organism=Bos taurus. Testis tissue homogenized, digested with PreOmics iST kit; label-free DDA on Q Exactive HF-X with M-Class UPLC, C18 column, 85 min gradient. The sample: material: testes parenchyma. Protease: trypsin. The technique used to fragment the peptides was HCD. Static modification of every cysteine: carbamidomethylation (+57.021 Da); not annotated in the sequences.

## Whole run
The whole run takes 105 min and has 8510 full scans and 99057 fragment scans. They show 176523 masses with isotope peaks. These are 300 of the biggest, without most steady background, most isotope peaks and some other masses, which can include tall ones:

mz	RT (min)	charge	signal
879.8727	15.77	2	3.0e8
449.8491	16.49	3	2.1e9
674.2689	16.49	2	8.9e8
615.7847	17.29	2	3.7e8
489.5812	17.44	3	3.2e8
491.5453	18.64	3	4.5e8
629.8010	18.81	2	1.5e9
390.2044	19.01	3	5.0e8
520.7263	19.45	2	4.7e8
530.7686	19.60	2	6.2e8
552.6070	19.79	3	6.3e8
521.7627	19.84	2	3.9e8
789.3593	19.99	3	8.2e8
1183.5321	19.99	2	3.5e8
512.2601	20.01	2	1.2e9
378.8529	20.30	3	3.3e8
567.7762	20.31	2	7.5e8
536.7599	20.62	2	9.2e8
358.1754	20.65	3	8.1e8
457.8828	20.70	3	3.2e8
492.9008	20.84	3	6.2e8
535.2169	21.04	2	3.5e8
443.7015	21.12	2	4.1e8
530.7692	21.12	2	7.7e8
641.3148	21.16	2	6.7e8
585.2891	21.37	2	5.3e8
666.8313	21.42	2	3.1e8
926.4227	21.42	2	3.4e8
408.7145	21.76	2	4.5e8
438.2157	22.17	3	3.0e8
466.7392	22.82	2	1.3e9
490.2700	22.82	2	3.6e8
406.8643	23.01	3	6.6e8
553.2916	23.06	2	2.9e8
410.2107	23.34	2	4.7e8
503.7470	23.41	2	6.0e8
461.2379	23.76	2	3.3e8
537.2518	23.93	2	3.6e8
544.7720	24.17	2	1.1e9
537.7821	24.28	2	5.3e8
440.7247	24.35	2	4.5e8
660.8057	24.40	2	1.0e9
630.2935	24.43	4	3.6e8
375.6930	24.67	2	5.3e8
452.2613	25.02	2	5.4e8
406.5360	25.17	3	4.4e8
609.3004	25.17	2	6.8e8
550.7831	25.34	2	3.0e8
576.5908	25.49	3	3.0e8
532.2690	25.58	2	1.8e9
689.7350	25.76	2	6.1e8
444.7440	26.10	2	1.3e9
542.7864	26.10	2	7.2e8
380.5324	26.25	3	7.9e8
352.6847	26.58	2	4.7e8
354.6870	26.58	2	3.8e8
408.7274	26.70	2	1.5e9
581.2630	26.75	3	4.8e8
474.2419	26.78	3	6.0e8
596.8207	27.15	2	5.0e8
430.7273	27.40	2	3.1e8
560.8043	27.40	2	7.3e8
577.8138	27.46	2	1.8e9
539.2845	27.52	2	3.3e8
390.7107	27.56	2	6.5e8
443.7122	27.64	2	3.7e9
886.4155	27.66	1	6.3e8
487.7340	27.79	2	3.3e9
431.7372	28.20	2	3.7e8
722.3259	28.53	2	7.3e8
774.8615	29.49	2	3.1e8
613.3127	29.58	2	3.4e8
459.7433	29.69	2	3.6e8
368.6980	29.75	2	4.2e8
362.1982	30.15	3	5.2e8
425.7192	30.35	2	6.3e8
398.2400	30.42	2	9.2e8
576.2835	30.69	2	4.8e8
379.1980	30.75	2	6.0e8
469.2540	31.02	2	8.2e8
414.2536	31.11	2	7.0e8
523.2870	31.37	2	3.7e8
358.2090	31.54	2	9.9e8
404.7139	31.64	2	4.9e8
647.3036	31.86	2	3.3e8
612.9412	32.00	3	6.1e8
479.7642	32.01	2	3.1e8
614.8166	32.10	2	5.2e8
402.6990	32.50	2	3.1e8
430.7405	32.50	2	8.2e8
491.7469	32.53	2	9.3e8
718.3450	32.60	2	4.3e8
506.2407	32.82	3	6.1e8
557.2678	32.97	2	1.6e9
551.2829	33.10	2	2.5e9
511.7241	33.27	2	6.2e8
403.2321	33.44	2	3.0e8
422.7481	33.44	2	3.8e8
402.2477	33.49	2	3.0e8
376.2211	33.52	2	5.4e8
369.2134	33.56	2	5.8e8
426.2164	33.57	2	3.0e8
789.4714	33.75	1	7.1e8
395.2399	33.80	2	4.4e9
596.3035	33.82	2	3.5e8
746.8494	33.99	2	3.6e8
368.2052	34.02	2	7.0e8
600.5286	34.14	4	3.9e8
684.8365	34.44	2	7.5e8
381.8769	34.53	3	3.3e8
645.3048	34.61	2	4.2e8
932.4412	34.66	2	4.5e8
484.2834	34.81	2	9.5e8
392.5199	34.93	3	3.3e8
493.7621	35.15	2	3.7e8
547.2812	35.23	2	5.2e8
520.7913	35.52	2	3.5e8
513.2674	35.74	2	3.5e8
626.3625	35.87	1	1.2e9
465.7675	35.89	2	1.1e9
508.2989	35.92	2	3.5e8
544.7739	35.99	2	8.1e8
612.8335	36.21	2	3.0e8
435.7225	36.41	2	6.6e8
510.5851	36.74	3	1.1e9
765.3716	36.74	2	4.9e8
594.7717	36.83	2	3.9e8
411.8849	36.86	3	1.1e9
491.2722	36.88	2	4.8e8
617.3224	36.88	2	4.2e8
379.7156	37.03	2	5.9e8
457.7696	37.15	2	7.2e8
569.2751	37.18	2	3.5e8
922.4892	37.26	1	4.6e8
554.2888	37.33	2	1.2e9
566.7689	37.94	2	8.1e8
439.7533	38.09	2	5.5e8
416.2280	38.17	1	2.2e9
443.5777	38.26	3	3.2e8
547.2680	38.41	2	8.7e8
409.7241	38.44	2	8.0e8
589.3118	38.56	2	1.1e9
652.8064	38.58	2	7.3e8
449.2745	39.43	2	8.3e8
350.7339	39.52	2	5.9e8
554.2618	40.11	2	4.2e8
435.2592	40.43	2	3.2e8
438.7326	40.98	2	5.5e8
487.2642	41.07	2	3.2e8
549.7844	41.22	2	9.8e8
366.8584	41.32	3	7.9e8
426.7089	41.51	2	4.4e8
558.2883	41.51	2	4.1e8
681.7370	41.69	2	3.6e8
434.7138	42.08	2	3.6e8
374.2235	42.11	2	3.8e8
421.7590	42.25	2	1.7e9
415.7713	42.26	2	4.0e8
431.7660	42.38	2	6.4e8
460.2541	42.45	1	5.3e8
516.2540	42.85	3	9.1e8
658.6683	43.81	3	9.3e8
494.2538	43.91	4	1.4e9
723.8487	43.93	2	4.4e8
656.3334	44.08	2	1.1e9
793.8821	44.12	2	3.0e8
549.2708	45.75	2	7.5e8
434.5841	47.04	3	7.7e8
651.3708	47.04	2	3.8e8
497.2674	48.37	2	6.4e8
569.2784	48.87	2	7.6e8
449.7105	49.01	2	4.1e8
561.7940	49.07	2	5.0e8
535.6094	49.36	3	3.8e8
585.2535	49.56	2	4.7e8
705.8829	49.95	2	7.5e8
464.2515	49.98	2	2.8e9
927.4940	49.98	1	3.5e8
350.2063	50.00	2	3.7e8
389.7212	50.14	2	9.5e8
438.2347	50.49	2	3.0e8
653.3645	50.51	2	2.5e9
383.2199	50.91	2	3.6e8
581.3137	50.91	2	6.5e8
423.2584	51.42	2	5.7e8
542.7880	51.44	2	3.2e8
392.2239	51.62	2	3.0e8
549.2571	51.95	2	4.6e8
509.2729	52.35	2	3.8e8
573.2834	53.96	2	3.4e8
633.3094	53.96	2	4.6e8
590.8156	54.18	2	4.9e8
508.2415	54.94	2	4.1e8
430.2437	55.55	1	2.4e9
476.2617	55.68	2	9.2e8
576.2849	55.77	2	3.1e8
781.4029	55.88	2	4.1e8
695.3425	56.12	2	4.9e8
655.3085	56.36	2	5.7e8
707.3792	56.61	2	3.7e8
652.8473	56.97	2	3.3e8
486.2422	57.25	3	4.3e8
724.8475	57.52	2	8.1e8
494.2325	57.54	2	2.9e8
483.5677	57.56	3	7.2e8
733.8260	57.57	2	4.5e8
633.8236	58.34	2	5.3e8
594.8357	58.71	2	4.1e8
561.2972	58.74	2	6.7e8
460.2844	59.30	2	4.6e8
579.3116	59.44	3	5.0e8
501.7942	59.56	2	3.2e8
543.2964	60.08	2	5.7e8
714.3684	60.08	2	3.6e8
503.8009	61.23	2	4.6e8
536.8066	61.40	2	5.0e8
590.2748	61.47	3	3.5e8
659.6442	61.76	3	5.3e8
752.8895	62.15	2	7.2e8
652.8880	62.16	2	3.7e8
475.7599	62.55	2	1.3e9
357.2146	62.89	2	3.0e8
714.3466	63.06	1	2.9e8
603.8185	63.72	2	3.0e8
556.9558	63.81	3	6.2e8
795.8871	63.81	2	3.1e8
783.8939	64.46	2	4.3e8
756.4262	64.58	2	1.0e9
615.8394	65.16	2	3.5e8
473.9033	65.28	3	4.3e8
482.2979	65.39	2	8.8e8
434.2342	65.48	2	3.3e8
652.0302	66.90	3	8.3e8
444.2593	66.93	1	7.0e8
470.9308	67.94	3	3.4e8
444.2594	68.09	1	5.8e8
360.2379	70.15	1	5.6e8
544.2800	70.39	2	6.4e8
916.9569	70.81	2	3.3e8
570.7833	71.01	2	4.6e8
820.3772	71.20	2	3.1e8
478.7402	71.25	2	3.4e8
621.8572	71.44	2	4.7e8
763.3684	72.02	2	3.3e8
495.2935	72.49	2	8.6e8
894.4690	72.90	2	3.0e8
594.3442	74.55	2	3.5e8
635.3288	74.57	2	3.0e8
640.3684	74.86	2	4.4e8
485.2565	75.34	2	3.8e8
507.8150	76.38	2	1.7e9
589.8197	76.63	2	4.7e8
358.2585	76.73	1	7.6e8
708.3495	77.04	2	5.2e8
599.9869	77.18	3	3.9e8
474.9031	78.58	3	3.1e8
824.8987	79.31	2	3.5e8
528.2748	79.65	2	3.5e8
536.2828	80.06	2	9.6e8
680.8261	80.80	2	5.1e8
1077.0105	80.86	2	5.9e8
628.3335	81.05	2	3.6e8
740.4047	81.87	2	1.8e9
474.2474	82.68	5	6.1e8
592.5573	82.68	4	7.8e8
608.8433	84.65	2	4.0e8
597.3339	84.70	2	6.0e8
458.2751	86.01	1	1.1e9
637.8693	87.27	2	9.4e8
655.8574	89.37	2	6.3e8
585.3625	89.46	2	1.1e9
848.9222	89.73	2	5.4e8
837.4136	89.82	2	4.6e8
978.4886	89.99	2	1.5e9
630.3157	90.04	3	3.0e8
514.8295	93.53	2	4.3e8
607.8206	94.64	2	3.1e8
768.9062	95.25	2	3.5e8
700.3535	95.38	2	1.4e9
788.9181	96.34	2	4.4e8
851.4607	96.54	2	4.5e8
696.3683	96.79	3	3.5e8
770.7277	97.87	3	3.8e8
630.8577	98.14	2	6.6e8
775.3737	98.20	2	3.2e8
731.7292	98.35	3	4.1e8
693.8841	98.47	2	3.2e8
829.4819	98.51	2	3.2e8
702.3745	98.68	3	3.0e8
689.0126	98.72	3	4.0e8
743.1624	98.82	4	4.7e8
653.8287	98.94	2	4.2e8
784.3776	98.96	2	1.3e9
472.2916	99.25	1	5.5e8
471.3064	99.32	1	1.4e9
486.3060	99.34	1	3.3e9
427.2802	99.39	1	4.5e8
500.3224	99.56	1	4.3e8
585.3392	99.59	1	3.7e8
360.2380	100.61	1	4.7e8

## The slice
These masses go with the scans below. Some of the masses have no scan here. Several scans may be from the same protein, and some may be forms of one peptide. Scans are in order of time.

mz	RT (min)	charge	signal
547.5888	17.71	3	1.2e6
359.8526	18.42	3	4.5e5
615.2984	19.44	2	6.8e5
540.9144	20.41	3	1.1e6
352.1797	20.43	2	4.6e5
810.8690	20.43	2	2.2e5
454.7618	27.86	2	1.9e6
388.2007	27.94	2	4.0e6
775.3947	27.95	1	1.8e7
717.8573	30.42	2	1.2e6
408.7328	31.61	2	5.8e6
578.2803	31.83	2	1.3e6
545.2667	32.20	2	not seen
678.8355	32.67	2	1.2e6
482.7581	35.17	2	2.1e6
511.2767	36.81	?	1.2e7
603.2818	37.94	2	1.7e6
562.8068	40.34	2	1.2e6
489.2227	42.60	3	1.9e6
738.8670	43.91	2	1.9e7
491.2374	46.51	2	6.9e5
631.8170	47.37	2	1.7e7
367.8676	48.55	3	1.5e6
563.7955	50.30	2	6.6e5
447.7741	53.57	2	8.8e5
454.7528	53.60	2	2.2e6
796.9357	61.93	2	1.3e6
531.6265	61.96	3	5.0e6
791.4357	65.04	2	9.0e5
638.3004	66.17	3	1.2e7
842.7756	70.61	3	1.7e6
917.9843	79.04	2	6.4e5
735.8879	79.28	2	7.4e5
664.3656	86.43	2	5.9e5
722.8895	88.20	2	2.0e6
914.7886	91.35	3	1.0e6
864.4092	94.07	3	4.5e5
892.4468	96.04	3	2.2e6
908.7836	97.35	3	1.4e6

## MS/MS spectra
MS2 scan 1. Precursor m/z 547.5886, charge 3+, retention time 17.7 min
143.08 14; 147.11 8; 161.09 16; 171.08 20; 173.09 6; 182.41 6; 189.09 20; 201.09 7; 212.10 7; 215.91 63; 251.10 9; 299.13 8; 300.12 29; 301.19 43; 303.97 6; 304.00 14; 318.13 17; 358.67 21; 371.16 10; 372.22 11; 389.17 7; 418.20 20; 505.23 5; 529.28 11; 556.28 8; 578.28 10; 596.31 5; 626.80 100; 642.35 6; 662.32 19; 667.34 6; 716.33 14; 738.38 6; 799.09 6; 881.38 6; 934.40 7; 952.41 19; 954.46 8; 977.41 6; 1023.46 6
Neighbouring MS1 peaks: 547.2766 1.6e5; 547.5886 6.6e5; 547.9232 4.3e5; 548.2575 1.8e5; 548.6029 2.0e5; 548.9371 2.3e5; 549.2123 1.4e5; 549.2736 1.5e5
Peptide candidates:
#1 STEAPGGSSEAASHAPGK (prob. 99%)
Peak annotations: y14^2 at 626.80; y3 at 301.19; b3-H2O at 300.12; b2-H2O at 171.08; b2 at 189.09; y15^2 at 662.32; b3 at 318.13; a2 at 161.09; int. AA at 143.08; y4 at 372.22; y13^2 at 578.28; b4-H2O at 371.16; y1 at 147.11; y10 at 954.46; int. PGGS at 299.13; int. PGG at 212.10; b4 at 389.17; int. EA at 201.09; int. EA-CO at 173.09; y7 at 667.34; y8 at 738.38; y6 at 596.31

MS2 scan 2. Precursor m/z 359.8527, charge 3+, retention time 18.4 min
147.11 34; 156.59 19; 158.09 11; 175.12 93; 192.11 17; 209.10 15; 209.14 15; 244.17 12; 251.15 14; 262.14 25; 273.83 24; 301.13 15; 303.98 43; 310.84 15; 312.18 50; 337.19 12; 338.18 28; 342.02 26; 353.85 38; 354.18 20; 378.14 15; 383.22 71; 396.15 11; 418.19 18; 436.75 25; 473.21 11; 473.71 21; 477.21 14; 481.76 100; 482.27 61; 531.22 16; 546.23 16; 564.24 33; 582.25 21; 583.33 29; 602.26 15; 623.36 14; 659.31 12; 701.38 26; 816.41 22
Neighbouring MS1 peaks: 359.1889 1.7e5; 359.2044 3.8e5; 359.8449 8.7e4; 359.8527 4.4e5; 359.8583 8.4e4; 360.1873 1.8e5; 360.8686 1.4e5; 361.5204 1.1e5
Peptide candidates:
#1 EEHVSLAHR (prob. 99%)
Peak annotations: y1 at 175.12; y3 at 383.22; y2 at 312.18; p-H2O^3 at 353.85; b5-H2O at 564.24; y5 at 583.33; y7^3 at 273.83; b5 at 582.25; p-NH3^3 at 354.18; y2^2 at 156.59; y3^2 at 192.11; b3-H2O at 378.14; int. AH at 209.10; b4-H2O at 477.21; b3 at 396.15; y1-NH3 at 158.09

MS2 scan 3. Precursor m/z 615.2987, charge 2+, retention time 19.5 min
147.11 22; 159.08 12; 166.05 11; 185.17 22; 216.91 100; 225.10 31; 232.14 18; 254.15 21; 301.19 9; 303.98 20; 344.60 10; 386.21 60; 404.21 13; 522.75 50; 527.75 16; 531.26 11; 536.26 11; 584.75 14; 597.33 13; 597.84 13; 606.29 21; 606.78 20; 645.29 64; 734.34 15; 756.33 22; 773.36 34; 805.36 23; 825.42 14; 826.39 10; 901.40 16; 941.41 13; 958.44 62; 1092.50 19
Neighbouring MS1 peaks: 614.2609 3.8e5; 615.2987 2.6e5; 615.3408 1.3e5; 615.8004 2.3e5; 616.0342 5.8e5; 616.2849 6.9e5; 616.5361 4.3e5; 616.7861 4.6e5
Peptide candidates:
#1 ASLGQQGSDGPGR (prob. 99%)
Peak annotations: y7 at 645.29; y10 at 958.44; y4 at 386.21; y8 at 773.36; y8-NH3 at 756.33; p-H2O^2 at 606.29; b3-H2O at 254.15; p-NH3^2 at 606.78; y2 at 232.14; y11-NH3^2 at 527.75; b10 at 901.40; y10-NH3 at 941.41; b2 at 159.08; y11^2 at 536.26

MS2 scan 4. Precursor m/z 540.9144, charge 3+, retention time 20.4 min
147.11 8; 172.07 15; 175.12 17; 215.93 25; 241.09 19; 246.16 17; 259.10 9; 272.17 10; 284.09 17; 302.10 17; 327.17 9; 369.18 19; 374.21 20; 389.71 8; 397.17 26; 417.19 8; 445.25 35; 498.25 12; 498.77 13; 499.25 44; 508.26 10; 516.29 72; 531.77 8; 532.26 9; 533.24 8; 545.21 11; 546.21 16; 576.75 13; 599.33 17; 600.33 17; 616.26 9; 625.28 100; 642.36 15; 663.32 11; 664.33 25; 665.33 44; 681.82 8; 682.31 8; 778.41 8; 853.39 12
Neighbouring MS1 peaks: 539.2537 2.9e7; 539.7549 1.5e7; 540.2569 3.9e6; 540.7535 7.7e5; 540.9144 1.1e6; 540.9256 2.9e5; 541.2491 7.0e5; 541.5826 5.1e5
Peptide candidates:
#1 GNSLPSSGEACREEK (prob. 90%)
Peak annotations: y11^2 at 625.28; b3-H2O at 241.09; b2 at 172.07; y10^2 at 576.75; b3 at 259.10; y1 at 147.11; y12^2 at 681.82; b8-H2O at 682.31; y9^2 at 533.24

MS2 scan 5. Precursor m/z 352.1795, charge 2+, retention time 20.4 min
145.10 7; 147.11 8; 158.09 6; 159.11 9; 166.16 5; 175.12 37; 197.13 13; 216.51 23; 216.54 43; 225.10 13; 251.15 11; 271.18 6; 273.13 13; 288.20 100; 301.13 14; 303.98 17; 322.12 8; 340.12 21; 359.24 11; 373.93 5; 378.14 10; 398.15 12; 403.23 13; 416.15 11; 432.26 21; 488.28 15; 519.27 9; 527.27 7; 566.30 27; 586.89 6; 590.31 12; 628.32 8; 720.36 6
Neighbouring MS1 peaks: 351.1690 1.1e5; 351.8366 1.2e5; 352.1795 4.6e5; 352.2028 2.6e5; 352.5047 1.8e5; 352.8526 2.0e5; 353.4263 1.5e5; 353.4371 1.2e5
Peptide candidates:
#1 HYGAGAK (prob. 55%)
#2 something unlisted (prob. 45%)
Peak annotations: y6 at 566.30; b2 at 301.13; a2 at 273.13; y5 at 403.23; y1 at 147.11

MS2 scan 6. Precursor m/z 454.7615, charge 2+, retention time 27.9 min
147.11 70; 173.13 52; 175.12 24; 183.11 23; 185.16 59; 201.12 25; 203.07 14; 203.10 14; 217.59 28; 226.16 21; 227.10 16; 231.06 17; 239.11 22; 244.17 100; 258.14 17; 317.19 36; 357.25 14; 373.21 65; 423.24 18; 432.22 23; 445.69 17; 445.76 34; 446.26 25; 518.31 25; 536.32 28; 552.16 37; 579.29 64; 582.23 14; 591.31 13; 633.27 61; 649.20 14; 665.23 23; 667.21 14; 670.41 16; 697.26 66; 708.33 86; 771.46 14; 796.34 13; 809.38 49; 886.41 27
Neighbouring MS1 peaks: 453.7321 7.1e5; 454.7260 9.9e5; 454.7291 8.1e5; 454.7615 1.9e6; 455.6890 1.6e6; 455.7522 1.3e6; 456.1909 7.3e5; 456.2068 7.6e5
Peptide candidates:
#1 HTALLPEK (prob. 90%)
Peak annotations: y1 at 147.11; y3 at 373.21; b6^2 at 317.19; p-H2O^2 at 445.76; b5 at 536.32; b5-H2O at 518.31; b2 at 239.11; b4 at 423.24; y2-H2O at 258.14; y6 at 670.41; y7 at 771.46

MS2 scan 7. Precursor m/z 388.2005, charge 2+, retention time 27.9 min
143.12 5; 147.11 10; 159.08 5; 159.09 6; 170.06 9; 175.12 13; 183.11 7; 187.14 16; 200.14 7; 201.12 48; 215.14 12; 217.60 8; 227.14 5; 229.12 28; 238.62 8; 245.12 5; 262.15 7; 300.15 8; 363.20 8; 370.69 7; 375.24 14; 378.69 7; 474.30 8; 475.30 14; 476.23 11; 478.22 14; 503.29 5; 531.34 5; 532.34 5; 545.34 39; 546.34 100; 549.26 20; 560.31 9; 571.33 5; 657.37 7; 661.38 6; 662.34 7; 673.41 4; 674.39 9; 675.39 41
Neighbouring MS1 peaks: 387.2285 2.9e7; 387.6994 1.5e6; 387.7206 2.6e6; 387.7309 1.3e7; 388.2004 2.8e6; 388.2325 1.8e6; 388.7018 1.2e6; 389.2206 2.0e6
Peptide candidates:
#1 [+42.0106]-ALADSTR (prob. 90%)
Peak annotations: y5 at 549.26; y4 at 478.22; y1 at 175.12; y3 at 363.20; y6 at 662.34; b2 at 227.14

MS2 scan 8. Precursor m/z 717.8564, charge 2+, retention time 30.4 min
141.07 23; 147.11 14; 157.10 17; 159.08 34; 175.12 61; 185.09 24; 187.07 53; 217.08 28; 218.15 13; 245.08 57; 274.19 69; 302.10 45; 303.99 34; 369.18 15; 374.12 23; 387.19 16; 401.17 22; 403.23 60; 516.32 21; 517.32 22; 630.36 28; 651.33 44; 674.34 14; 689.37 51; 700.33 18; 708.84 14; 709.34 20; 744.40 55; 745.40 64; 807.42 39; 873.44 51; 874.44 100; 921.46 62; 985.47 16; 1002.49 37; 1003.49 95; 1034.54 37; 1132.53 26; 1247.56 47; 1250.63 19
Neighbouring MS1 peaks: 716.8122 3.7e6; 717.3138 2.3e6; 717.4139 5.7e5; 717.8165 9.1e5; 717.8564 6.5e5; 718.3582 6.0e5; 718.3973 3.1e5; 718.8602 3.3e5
Peptide candidates:
#1 SPSELNGVSTASSAK (prob. 99%)
Peak annotations: y10 at 921.46; y7 at 651.33; y9 at 807.42; y11 at 1034.54; b2 at 185.09; b4 at 401.17; p-NH3^2 at 709.34; y13 at 1250.63; a2 at 157.10; y1 at 147.11; y14^2 at 674.34; y2 at 218.15
Likely co-fragmented peptide: GEDEEENNLEVR (2+, m/z 716.82): y1 at 175.12; b2 at 187.07; y2 at 274.19; b3 at 302.10; y3 at 403.23; y4 at 516.32; y5 at 630.36; y6 at 744.40; y7 at 873.44; y8 at 1002.49

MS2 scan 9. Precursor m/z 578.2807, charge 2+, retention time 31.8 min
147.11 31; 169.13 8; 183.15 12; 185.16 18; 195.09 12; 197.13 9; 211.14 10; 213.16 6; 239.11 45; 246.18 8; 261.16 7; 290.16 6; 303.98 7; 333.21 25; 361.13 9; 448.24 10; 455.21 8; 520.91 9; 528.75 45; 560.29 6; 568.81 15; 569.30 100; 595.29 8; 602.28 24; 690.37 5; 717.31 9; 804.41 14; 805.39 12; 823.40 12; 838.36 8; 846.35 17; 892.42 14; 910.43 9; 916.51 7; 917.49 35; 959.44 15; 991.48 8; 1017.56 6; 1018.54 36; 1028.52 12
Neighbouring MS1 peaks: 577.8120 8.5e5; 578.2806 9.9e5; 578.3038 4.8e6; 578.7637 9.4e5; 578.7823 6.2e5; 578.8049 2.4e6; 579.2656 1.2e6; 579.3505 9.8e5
Peptide candidates:
#1 VPLEDPEDGGK (prob. 99%)
Peak annotations: y10^2 at 528.75; y1 at 147.11; y6 at 602.28; y8 at 846.35; y9 at 959.44; y7 at 717.31; b2 at 197.13; a2 at 169.13; int. PLED at 455.21; y3 at 261.16

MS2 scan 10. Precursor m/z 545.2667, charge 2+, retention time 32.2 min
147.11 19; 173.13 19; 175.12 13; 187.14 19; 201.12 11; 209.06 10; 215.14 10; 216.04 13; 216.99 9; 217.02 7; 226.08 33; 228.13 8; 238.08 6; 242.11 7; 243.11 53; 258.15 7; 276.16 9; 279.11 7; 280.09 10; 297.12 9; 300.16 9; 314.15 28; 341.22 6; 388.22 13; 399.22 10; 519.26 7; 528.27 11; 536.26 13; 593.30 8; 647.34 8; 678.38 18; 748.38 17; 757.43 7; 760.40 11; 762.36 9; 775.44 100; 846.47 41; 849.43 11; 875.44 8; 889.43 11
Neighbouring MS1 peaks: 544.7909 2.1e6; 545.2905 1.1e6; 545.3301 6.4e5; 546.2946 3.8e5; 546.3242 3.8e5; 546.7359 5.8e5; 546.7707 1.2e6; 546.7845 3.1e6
Peptide candidates:
#1 QGDPVMTVDK (prob. 50%)
#2 something unlisted (prob. 50%)
Peak annotations: y1 at 147.11; p-H2O^2 at 536.26; y5 at 593.30

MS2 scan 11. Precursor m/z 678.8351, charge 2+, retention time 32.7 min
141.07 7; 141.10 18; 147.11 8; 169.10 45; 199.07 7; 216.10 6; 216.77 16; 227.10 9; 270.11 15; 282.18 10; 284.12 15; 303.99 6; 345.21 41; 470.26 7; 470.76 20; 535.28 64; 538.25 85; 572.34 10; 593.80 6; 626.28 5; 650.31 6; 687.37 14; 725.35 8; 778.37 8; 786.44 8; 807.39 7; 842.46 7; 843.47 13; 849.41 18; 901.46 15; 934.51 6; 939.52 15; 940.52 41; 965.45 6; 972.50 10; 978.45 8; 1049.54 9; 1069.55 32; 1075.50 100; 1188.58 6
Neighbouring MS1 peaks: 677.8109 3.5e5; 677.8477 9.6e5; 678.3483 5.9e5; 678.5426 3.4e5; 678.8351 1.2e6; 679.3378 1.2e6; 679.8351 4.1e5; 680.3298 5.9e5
Peptide candidates:
#1 ASEPADVDGAVPTK (prob. 99%)
Peak annotations: y11^2 at 535.28; y3 at 345.21; y11 at 1069.55; y9 at 901.46; int. PAD at 284.12; b3-H2O at 270.11; y7 at 687.37; y10 at 972.50; y6 at 572.34; y8 at 786.44; y1 at 147.11; b2-H2O at 141.07

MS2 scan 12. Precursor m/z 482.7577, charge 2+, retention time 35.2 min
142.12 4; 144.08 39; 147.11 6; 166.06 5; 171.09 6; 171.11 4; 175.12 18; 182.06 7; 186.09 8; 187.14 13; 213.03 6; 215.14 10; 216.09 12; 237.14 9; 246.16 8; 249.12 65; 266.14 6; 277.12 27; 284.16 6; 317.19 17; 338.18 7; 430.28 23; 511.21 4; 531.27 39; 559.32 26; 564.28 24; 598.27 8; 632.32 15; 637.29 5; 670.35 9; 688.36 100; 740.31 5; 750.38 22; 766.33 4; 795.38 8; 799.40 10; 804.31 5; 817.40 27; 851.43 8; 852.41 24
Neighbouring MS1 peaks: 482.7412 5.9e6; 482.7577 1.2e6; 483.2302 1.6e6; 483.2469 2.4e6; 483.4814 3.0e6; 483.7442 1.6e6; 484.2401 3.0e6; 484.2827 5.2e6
Peptide candidates:
#1 LTSVPEYR (prob. 99%)
Peak annotations: y4 at 564.28; y6 at 750.38; y1 at 175.12; a2 at 187.14; b2 at 215.14; y7 at 851.43; y2 at 338.18; b3-H2O at 284.16
Likely co-fragmented peptide: FEEELAAR (2+, m/z 482.74): y2 at 246.16; b2 at 277.12; y3 at 317.19; y4 at 430.28; y5 at 559.32; y6 at 688.36; y7 at 817.40

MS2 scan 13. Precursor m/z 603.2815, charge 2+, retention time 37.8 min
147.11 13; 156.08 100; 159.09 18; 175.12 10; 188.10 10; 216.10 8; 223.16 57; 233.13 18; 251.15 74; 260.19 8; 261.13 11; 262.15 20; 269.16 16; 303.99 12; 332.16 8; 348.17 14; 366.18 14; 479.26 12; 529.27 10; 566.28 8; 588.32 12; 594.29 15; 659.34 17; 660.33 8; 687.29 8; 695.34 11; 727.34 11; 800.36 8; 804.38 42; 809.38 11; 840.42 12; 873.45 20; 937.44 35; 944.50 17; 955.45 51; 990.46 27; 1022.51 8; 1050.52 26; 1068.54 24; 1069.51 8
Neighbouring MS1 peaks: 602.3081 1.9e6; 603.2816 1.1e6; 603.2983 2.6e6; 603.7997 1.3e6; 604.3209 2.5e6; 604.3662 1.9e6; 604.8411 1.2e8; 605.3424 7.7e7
Peptide candidates:
#1 NTWGEQIDSR (prob. 90%)
Peak annotations: y7 at 804.38; y8 at 990.46; y2 at 262.15; Imm-W at 159.09; a2 at 188.10; y1 at 175.12; b2 at 216.10

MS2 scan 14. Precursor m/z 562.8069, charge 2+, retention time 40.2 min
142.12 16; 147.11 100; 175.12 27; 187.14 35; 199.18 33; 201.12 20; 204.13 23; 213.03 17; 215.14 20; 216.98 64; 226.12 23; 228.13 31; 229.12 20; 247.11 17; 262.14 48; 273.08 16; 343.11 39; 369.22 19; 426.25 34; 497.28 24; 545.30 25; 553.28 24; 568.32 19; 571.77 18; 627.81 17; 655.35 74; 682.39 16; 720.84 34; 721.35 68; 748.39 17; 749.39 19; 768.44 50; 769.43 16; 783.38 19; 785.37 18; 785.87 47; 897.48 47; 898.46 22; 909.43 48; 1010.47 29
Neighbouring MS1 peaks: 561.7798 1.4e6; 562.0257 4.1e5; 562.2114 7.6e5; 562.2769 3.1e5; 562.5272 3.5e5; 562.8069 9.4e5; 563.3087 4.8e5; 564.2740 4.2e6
Peptide candidates:
#1 GAVELSAAGPPR (prob. 99%)
Peak annotations: y7 at 655.35; y9 at 897.48; y4 at 426.25; b3 at 228.13; y1 at 175.12; y5 at 497.28; int. AGP at 226.12; y3 at 369.22; y6 at 568.32

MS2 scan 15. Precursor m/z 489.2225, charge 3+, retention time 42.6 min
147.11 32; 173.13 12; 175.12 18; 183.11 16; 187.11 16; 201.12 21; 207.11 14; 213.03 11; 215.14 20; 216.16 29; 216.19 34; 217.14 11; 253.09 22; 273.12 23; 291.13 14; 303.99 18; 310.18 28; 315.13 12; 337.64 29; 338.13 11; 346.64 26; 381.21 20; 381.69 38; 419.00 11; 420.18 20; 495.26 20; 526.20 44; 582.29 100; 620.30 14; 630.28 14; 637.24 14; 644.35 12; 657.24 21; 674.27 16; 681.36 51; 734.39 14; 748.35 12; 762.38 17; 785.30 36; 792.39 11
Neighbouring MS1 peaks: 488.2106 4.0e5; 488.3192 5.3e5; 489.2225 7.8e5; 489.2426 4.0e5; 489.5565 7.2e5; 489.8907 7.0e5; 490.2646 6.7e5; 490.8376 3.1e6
Peptide candidates:
#1 SWHDMQVSNAYK (prob. 99%)
Peak annotations: y5 at 582.29; y6 at 681.36; b4 at 526.20; b6 at 785.30; y1 at 147.11; y2 at 310.18; int. SNA at 273.12; int. HD at 253.09; b5 at 657.24; y4 at 495.26; y3 at 381.21; int. VS at 187.11; y7-NH3 at 792.39

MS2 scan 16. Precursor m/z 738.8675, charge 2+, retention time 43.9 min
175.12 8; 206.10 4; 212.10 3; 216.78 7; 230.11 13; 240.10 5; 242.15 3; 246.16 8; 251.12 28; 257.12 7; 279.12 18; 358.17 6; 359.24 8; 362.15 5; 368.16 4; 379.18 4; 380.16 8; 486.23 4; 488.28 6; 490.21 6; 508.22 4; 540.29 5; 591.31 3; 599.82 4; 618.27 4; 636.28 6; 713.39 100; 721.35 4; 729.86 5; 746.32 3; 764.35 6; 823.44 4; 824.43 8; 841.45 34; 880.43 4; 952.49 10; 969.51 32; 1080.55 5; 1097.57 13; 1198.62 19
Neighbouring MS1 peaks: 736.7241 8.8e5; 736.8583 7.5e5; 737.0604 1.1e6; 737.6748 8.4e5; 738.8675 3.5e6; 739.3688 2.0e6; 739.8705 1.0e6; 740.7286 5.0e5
Peptide candidates:
#1 MFTQQQPQELAR (prob. 99%)
Peak annotations: y6 at 713.39; y7 at 841.45; y8 at 969.51; a2 at 251.12; y10 at 1198.62; b2 at 279.12; int. TQ at 230.11; y9 at 1097.57; y8-NH3 at 952.49; y3 at 359.24; b3 at 380.16; y1 at 175.12; y2 at 246.16; y7-NH3 at 824.43; int. QQ at 257.12; int. TQQ at 358.17; b6 at 764.35; b4-H2O at 490.21; b5 at 636.28; y4 at 488.28; b3-H2O at 362.15; y9-H2O^2 at 540.29; p-H2O^2 at 729.86; y9-NH3 at 1080.55; int. TQQQ at 486.23; y7-H2O at 823.44; y10^2 at 599.82; b4 at 508.22; b5-H2O at 618.27; b6-H2O at 746.32; int. TQ-H2O at 212.10

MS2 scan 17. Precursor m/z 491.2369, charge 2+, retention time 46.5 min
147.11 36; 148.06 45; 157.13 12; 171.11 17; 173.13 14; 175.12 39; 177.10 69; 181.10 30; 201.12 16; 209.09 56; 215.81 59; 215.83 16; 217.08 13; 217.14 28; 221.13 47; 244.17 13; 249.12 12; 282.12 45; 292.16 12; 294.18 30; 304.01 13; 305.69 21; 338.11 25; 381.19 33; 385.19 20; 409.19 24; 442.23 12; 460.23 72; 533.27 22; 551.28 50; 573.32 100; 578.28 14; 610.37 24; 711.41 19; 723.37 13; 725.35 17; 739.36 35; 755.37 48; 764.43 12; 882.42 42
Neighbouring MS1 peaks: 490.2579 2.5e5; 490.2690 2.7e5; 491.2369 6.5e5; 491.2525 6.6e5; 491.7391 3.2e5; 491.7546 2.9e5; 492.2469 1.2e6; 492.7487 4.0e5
Peptide candidates:
#1 EPGFEQFK (prob. 99%)
Peak annotations: b2-H2O at 209.09; y4 at 551.28; y6 at 755.37; y1 at 147.11; y2 at 294.18; y4-H2O at 533.27

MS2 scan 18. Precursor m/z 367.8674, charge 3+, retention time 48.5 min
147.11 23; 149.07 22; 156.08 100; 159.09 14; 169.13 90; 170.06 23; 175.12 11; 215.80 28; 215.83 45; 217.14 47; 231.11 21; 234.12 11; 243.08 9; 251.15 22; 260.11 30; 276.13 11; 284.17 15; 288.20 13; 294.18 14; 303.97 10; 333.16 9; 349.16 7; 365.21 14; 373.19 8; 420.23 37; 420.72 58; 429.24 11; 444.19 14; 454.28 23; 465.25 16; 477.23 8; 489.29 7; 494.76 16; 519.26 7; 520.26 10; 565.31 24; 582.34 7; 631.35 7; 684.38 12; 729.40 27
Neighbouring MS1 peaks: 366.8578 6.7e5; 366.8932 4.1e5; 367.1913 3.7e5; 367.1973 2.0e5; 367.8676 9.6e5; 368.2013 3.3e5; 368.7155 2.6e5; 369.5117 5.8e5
Peptide candidates:
#1 LMQFQGLKH (prob. 99%)
Peak annotations: y1 at 156.08; y7-NH3^2 at 420.72; a2 at 217.14; int. MQ at 260.11; y6 at 729.40; y5-NH3 at 565.31; y4 at 454.28; b8-NH3^2 at 465.25; y8^2 at 494.76; y2 at 284.17; y6^2 at 365.21; y7^2 at 429.24; int. QF at 276.13; b4 at 520.26; int. FQG at 333.16; b3 at 373.19; y5 at 582.34

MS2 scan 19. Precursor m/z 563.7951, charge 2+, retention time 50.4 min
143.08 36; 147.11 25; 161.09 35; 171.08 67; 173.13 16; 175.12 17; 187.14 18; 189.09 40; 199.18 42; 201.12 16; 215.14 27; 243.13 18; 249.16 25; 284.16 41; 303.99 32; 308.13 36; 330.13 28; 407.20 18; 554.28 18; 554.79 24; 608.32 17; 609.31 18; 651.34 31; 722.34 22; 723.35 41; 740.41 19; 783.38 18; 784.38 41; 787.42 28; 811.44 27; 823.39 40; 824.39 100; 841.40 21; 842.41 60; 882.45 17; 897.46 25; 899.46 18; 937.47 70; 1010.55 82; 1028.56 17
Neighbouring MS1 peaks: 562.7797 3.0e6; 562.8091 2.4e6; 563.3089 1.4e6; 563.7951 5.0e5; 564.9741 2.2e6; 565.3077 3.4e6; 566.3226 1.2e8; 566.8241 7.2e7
Peptide candidates:
#1 DSLASELHVR (prob. 90%)
Peak annotations: y7 at 811.44; p-H2O^2 at 554.79; y6 at 740.41; y1 at 175.12

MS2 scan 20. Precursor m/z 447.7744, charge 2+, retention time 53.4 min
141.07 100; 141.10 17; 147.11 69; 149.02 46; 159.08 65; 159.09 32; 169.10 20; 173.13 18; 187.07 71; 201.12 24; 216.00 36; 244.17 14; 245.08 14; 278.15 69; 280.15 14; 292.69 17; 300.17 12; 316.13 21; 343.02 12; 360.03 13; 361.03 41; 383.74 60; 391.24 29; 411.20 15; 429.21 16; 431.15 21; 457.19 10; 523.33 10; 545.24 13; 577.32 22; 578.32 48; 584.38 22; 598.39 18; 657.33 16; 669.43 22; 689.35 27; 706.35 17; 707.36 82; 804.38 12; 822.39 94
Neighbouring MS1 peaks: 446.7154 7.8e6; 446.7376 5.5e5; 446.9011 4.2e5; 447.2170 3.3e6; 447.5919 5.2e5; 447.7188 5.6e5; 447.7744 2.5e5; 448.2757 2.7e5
Peptide candidates:
#1 GAPALQLPK (prob. 90%)
Peak annotations: y1 at 147.11; y7^2 at 383.74; y6 at 669.43; y5 at 598.39; y2 at 244.17

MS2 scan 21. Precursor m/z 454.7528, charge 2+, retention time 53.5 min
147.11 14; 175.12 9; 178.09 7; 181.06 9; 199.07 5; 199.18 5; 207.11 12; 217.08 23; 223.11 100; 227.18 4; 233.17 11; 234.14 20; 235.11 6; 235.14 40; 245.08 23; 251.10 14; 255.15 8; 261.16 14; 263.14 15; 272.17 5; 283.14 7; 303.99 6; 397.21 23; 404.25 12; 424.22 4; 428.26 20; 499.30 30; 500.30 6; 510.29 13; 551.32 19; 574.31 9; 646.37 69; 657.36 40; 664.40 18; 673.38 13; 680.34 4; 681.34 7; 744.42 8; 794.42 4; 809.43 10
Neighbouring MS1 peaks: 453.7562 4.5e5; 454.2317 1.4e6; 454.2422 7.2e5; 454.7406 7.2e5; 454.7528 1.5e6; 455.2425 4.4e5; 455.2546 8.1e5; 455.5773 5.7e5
Peptide candidates:
#1 VYFAGVPR (prob. 99%)
Peak annotations: y6 at 646.37; a2 at 235.14; y5 at 499.30; y4 at 428.26; b2 at 263.14; y7 at 809.43; y1 at 175.12; y2-NH3 at 255.15; y2 at 272.17

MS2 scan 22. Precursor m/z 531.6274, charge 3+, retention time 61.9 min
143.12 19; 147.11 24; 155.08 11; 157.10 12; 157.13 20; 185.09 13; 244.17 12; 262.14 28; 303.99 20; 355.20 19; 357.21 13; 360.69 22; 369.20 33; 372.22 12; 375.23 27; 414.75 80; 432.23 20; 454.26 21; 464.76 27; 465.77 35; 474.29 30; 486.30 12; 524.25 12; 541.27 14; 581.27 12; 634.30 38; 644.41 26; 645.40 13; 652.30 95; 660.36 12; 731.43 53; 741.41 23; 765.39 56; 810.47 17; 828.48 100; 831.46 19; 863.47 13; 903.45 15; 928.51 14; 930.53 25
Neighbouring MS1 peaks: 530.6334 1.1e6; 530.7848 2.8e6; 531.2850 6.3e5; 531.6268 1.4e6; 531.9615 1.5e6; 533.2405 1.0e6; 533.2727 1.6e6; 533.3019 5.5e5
Peptide candidates:
#1 ALDHSQLPSGLVIDK (prob. 99%)
Peak annotations: y8 at 828.48; b6 at 652.30; y8^2 at 414.75; b7 at 765.39; y7 at 731.43; b6-H2O at 634.30; y4 at 474.29; y2 at 262.14; y3 at 375.23; y6 at 644.41; y1 at 147.11; int. PSGLV at 454.26; a2 at 157.13; int. LPSG at 355.20; y8-H2O at 810.47; int. PS at 185.09; y3-H2O at 357.21; int. PS-CO at 157.10; b5 at 524.25

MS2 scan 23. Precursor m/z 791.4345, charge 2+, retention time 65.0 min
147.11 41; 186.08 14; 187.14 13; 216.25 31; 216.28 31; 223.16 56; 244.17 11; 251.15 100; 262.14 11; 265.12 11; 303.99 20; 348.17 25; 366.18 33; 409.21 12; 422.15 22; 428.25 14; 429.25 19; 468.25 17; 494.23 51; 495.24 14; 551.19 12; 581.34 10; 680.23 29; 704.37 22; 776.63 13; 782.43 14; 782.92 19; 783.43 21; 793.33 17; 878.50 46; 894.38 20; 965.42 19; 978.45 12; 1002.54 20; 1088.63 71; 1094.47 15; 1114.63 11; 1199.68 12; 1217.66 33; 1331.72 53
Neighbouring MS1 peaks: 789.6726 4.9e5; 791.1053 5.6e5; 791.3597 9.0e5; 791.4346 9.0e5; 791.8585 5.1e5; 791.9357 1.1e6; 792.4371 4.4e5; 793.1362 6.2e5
Peptide candidates:
#1 HLDQPLPTVIGTYK (prob. 99%)
Peak annotations: b2 at 251.15; y10 at 1088.63; a2 at 223.16; y12 at 1331.72; b4 at 494.23; y8 at 878.50; y1 at 147.11; b3 at 366.18; b3-H2O at 348.17; b6 at 704.37; p-NH3^2 at 782.92; y4 at 468.25; p-H2O^2 at 782.43; y11-NH3 at 1199.68; int. TY at 265.12; b10 at 1114.63; y5 at 581.34

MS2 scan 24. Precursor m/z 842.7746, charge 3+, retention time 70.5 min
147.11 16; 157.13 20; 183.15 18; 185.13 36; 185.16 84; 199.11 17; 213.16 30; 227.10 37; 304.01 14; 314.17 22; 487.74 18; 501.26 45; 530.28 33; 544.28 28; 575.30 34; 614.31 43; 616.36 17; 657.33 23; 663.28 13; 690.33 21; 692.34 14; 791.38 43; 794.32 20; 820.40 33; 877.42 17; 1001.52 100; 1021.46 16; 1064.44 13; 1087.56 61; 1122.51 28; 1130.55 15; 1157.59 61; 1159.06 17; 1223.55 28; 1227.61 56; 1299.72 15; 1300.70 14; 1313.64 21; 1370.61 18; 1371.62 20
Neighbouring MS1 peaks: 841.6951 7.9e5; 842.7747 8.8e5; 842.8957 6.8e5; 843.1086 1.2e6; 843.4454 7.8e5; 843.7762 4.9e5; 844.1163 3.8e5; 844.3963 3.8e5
Peptide candidates:
#1 VIPSQEHLQGPLPEPITN[+0.9840]GEIEK (prob. 90%)
Peak annotations: y9 at 1001.52; a2 at 185.16; y21^2 at 1157.59; y11 at 1227.61; y9^2 at 501.26; y11^2 at 614.31; y7 at 791.38; int. PE at 227.10; y5 at 575.30; b2 at 213.16; y6 at 690.33; int. PE-CO at 199.11; y1 at 147.11; b12 at 1299.72; y10 at 1130.55; int. PSQEHL at 692.34

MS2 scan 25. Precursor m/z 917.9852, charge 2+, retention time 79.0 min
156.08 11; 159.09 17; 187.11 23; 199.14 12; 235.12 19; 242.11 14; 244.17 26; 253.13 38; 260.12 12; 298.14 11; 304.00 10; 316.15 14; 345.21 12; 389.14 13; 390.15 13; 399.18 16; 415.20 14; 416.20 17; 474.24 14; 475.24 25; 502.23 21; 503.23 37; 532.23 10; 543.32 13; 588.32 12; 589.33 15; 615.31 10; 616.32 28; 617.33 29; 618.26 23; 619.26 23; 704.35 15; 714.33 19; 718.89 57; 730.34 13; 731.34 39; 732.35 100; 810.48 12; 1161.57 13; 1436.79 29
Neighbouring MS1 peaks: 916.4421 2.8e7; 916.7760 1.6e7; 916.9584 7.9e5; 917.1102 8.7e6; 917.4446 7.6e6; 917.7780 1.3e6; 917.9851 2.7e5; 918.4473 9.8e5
Peptide candidates:
#1 APETPPSPLESQPFLPK (prob. 60%)
#2 something unlisted (prob. 40%)
Peak annotations: y13^2 at 718.89; y13 at 1436.79; y2 at 244.17; b4 at 399.18; b3 at 298.14

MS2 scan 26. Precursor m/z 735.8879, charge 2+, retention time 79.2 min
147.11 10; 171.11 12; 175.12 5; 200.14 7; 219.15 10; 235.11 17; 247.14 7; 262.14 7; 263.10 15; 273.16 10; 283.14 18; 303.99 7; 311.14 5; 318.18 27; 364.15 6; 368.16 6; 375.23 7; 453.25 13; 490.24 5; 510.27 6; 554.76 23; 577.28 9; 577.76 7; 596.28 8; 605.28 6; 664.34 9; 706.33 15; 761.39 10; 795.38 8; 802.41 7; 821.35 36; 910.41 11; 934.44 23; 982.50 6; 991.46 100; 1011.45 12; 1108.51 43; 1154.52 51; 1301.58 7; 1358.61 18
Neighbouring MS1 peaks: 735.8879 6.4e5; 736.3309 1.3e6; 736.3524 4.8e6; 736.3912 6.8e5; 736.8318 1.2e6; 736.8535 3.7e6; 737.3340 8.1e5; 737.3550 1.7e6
Peptide candidates: none found
A peptide near this m/z would explain some peaks: LGFYGLDESDLDK (2+, m/z 736.35): y1 at 147.11; b2 at 171.11; y2 at 262.14; b3 at 318.18; y5 at 577.28; y6 at 706.33; y7 at 821.35; y8 at 934.44; y9 at 991.46; y10 at 1154.52; y12 at 1358.61

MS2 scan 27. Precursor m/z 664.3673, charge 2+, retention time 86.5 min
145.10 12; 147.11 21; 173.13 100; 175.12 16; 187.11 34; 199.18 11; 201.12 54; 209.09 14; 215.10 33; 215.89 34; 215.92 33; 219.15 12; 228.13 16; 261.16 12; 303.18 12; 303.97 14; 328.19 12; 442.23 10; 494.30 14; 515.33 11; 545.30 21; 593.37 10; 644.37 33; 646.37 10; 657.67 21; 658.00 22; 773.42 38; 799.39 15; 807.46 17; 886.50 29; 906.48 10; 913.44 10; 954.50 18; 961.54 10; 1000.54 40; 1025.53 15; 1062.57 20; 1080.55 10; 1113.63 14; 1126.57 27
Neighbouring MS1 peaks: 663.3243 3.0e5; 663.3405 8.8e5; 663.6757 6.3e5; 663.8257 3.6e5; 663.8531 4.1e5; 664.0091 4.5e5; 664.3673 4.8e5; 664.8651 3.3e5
Peptide candidates:
#1 DVLNLEVLEQR (prob. 99%)
Peak annotations: y8 at 1000.54; y6 at 773.42; a2 at 187.11; y5 at 644.37; b2 at 215.10; y7 at 886.50; y4 at 545.30; y1 at 175.12; y9 at 1113.63; y2 at 303.18; b3 at 328.19; b4 at 442.23
Likely co-fragmented peptide: TVTAM[+15.9949]DVVYALK (2+, m/z 663.85): y1 at 147.11; b2 at 201.12; y4 at 494.30; y5 at 593.37; y7 at 807.46; y8 at 954.50

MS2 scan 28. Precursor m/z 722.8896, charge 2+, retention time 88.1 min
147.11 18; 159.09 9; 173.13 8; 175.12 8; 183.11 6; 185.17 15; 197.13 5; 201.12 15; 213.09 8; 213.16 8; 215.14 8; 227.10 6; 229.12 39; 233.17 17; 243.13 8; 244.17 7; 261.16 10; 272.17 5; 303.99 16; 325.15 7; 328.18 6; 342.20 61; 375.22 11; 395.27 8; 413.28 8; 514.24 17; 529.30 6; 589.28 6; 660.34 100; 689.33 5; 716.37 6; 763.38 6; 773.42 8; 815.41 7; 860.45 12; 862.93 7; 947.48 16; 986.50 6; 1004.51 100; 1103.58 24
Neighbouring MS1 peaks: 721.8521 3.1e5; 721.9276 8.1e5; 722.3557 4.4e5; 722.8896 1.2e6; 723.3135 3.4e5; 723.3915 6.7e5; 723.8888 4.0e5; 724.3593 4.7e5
Peptide candidates:
#1 IDLVGSSIPGMLDK (prob. 99%)
Peak annotations: y10 at 1004.51; y6 at 660.34; b3 at 342.20; b2 at 229.12; y11 at 1103.58; y1 at 147.11; y9 at 947.48; a2 at 201.12; int. LV-CO at 185.17; y8 at 860.45; y3 at 375.22; y7 at 773.42; int. LV at 213.16; y10-H2O at 986.50; int. DLV at 328.18

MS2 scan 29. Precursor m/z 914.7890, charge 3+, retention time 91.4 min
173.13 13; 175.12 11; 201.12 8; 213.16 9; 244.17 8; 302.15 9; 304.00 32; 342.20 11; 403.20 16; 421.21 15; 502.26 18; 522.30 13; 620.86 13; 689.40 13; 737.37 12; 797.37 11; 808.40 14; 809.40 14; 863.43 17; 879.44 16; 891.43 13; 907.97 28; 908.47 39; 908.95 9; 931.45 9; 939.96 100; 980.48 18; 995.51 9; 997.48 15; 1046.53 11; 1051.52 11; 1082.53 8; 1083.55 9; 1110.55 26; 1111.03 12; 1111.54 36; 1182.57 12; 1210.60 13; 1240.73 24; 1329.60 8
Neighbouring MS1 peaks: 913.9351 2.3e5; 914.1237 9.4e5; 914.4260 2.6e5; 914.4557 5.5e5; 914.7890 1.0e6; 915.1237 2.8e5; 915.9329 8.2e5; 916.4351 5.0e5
Peptide candidates:
#1 ATFTVNLDPGPLEQFPHSM[+15.9949]EPQLR selected as M+2 (prob. 70%)
#2 ATFTVNLDPGPLEQFPHSMEP[+15.9949]QLR selected as M+2 (prob. 10%)
#3 something unlisted (prob. 20%)
The doubt is over which residue is modified.
Peak annotations under the best match: y16^2 at 939.96; y16-CH4SO^2 13C at 908.47; y16-CH4SO^2 at 907.97; y9 at 1110.55; b5-H2O at 502.26; b4-H2O at 403.20; b4 at 421.21; y17^2 at 997.48; y15^2 at 891.43; y19^2 at 1111.03; y1 at 175.12; y9-CH4SO at 1046.53; b3-H2O at 302.15; y16-NH3^2 at 931.45

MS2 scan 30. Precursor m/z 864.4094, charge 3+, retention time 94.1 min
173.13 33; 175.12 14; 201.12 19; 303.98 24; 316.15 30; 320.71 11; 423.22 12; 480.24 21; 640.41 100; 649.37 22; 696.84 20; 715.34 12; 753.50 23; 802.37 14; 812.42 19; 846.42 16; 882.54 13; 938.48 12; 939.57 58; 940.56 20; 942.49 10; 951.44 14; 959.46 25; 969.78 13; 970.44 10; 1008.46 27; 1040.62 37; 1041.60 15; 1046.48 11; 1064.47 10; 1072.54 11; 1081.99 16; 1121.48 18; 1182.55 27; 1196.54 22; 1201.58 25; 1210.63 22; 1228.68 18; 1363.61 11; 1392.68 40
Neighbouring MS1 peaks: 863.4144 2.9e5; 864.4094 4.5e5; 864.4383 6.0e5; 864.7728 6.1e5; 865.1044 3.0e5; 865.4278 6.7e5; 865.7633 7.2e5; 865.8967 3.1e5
Peptide candidates:
#1 SLDLFNCEVTN[+0.9840]LNDYRENVFK (prob. 35%)
#2 SLDLFNCEVTNLN[+0.9840]DYRENVFK (prob. 25%)
#3 SLDLFNCEVTNLNDYREN[+0.9840]VFK (prob. 15%)
#4 something unlisted (prob. 25%)
The doubt is over which residue is modified.
Peak annotations under the best match: a2 at 173.13; b3 at 316.15; y16^2 at 1008.46; b2 at 201.12; y17^2 at 1081.99; y15^2 at 951.44; y7-NH3 at 938.48

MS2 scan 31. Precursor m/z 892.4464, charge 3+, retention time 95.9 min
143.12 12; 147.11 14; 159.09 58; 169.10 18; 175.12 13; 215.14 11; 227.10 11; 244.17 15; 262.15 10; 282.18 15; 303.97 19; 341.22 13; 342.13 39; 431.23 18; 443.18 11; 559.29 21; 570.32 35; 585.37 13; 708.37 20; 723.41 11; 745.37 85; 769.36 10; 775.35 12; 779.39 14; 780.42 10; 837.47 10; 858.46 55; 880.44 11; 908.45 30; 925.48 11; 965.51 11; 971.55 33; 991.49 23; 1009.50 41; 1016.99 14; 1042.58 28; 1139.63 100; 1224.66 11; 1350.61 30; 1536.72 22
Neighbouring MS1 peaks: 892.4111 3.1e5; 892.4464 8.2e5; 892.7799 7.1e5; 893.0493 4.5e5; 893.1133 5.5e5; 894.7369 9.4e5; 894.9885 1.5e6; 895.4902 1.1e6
Peptide candidates:
#1 LTEHQVAETPEDWPALIWQQQR (prob. 99%)
Peak annotations: y9 at 1139.63; y5 at 745.37; Imm-W at 159.09; y6 at 858.46; b9 at 1009.50; int. PED at 342.13; y9^2 at 570.32; y7 at 971.55; b8 at 908.45; b12 at 1350.61; y8 at 1042.58; b9-H2O at 991.49; b13 at 1536.72; y4 at 559.29; b6 at 708.37; int. PA at 169.10; y3 at 431.23; int. PAL at 282.18; b7 at 779.39; y1 at 175.12; int. PE at 227.10; int. TPED at 443.18; b2 at 215.14

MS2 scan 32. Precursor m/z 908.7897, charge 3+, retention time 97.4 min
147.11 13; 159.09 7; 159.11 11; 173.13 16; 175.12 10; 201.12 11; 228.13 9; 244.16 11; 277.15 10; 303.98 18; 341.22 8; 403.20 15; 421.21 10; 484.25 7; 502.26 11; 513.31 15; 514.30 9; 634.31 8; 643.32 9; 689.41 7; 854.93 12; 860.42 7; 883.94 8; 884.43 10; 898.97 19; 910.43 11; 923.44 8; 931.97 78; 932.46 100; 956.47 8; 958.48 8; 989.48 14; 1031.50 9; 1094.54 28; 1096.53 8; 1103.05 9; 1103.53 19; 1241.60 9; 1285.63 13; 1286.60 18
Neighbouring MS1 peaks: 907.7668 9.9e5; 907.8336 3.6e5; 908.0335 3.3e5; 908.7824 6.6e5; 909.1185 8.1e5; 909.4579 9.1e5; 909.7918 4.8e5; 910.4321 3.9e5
Peptide candidates:
#1 ATFTVNLDPGPLEQFPHSMEPQLR (prob. 90%)
Peak annotations: y16^2 13C at 932.46; y16^2 at 931.97; y9 at 1094.54; b4-H2O at 403.20; y4 at 513.31; y17^2 at 989.48; y14^2 at 854.93; b5-H2O at 502.26; b4 at 421.21; y1 at 175.12; y10 at 1241.60; y19^2 at 1103.05; b6 at 634.31; b11-NH3 at 1096.53; y16-NH3^2 at 923.44; y7 at 860.42

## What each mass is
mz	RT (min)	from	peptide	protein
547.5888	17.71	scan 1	STEAPGGSSEAASHAPGK	XPC
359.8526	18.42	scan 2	EEHVSLAHR	SH3KBP1
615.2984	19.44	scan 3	ASLGQQGSDGPGR	JCAD
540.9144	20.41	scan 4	GNSLPSSGEACREEK	NAA10
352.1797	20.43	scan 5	HYGAGAK (uncertain)	PRR12, if the peptide is right
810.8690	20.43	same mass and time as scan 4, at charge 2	GNSLPSSGEACREEK	NAA10
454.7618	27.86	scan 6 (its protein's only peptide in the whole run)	HTALLPEK	ZNF277 (rests on one peptide)
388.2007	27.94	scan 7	[+42.0106]-ALADSTR	KCTD12
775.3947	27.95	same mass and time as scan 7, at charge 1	[+42.0106]-ALADSTR	KCTD12
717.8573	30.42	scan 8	SPSELNGVSTASSAK	SH3GL3
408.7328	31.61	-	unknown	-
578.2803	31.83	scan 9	VPLEDPEDGGK	LGMN
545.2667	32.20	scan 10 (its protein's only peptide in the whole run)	QGDPVMTVDK (only a guess)	TCTN2, if the peptide is right (rests on one peptide)
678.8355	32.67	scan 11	ASEPADVDGAVPTK	JCAD
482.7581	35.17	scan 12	LTSVPEYR	FOXK1
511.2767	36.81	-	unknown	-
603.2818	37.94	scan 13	NTWGEQIDSR	DNAJC10
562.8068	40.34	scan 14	GAVELSAAGPPR	JCAD
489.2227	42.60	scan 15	SWHDMQVSNAYK	a variant or close relative of TPD52L2
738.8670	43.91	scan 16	MFTQQQPQELAR	KCTD12
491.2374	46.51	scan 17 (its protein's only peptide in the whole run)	EPGFEQFK	PIGG (rests on one peptide)
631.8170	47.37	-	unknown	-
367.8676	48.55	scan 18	LMQFQGLKH	LGMN
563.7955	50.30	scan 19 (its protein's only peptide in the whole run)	DSLASELHVR	C1H21orf91 (rests on one peptide)
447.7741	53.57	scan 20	GAPALQLPK	FOXK1
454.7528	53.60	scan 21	VYFAGVPR	PROS1
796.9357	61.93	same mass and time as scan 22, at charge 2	ALDHSQLPSGLVIDK	PDLIM1
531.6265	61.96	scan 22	ALDHSQLPSGLVIDK	PDLIM1
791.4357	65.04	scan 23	HLDQPLPTVIGTYK	XPC
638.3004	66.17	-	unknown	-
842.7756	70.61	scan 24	VIPSQEHLQGPLPEPITN[+0.9840]GEIEK	NHERF1
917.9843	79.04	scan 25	APETPPSPLESQPFLPK (uncertain)	JCAD, if the peptide is right
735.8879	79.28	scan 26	unknown	-
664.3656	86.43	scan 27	DVLNLEVLEQR	SHTN1
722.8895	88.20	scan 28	IDLVGSSIPGMLDK	SH3KBP1
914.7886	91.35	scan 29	ATFTVNLDPGPLEQFPHSM[+15.9949]EPQLR selected as M+2 (site uncertain)	MRTO4
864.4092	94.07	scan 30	SLDLFNCEVTN[+0.9840]LNDYRENVFK (only a guess)	ANP32A, if the peptide is right
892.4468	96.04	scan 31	LTEHQVAETPEDWPALIWQQQR	EDC4
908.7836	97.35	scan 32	ATFTVNLDPGPLEQFPHSMEPQLR	MRTO4

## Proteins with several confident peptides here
- Scans 1 and 23: 2 peptides of p125 (XPC, E1BDJ1). These scans cover residues 332-349 and 621-634 of its 928 residues.
- Scans 2 and 28: 2 peptides of SH3 domain-containing kinase-binding protein 1 (SH3KBP1, A0A3Q1MUZ8). These scans cover residues 484-497 and 562-570 of its 710 residues.
- Scans 3, 11 and 14: 3 peptides of Junctional cadherin 5-associated protein (JCAD, A2VE02). These scans cover residues 759-771, 970-981 and 1132-1145 of its 1305 residues. Scan 25 may belong here too.
- Scans 7 and 16: 2 peptides of Potassium channel tetramerization domain containing 12 (KCTD12, A0AAA9SG32). These scans cover residues 2-8 and 62-73 of its 326 residues.
- Scans 9 and 18: 2 peptides of Legumain (LGMN, Q95M12). These scans cover residues 18-28 and 280-288 of its 433 residues.
- Scans 12 and 20: 2 peptides of Forkhead box protein K1 (FOXK1, F1MP14). These scans cover residues 159-167 and 452-459 of its 720 residues.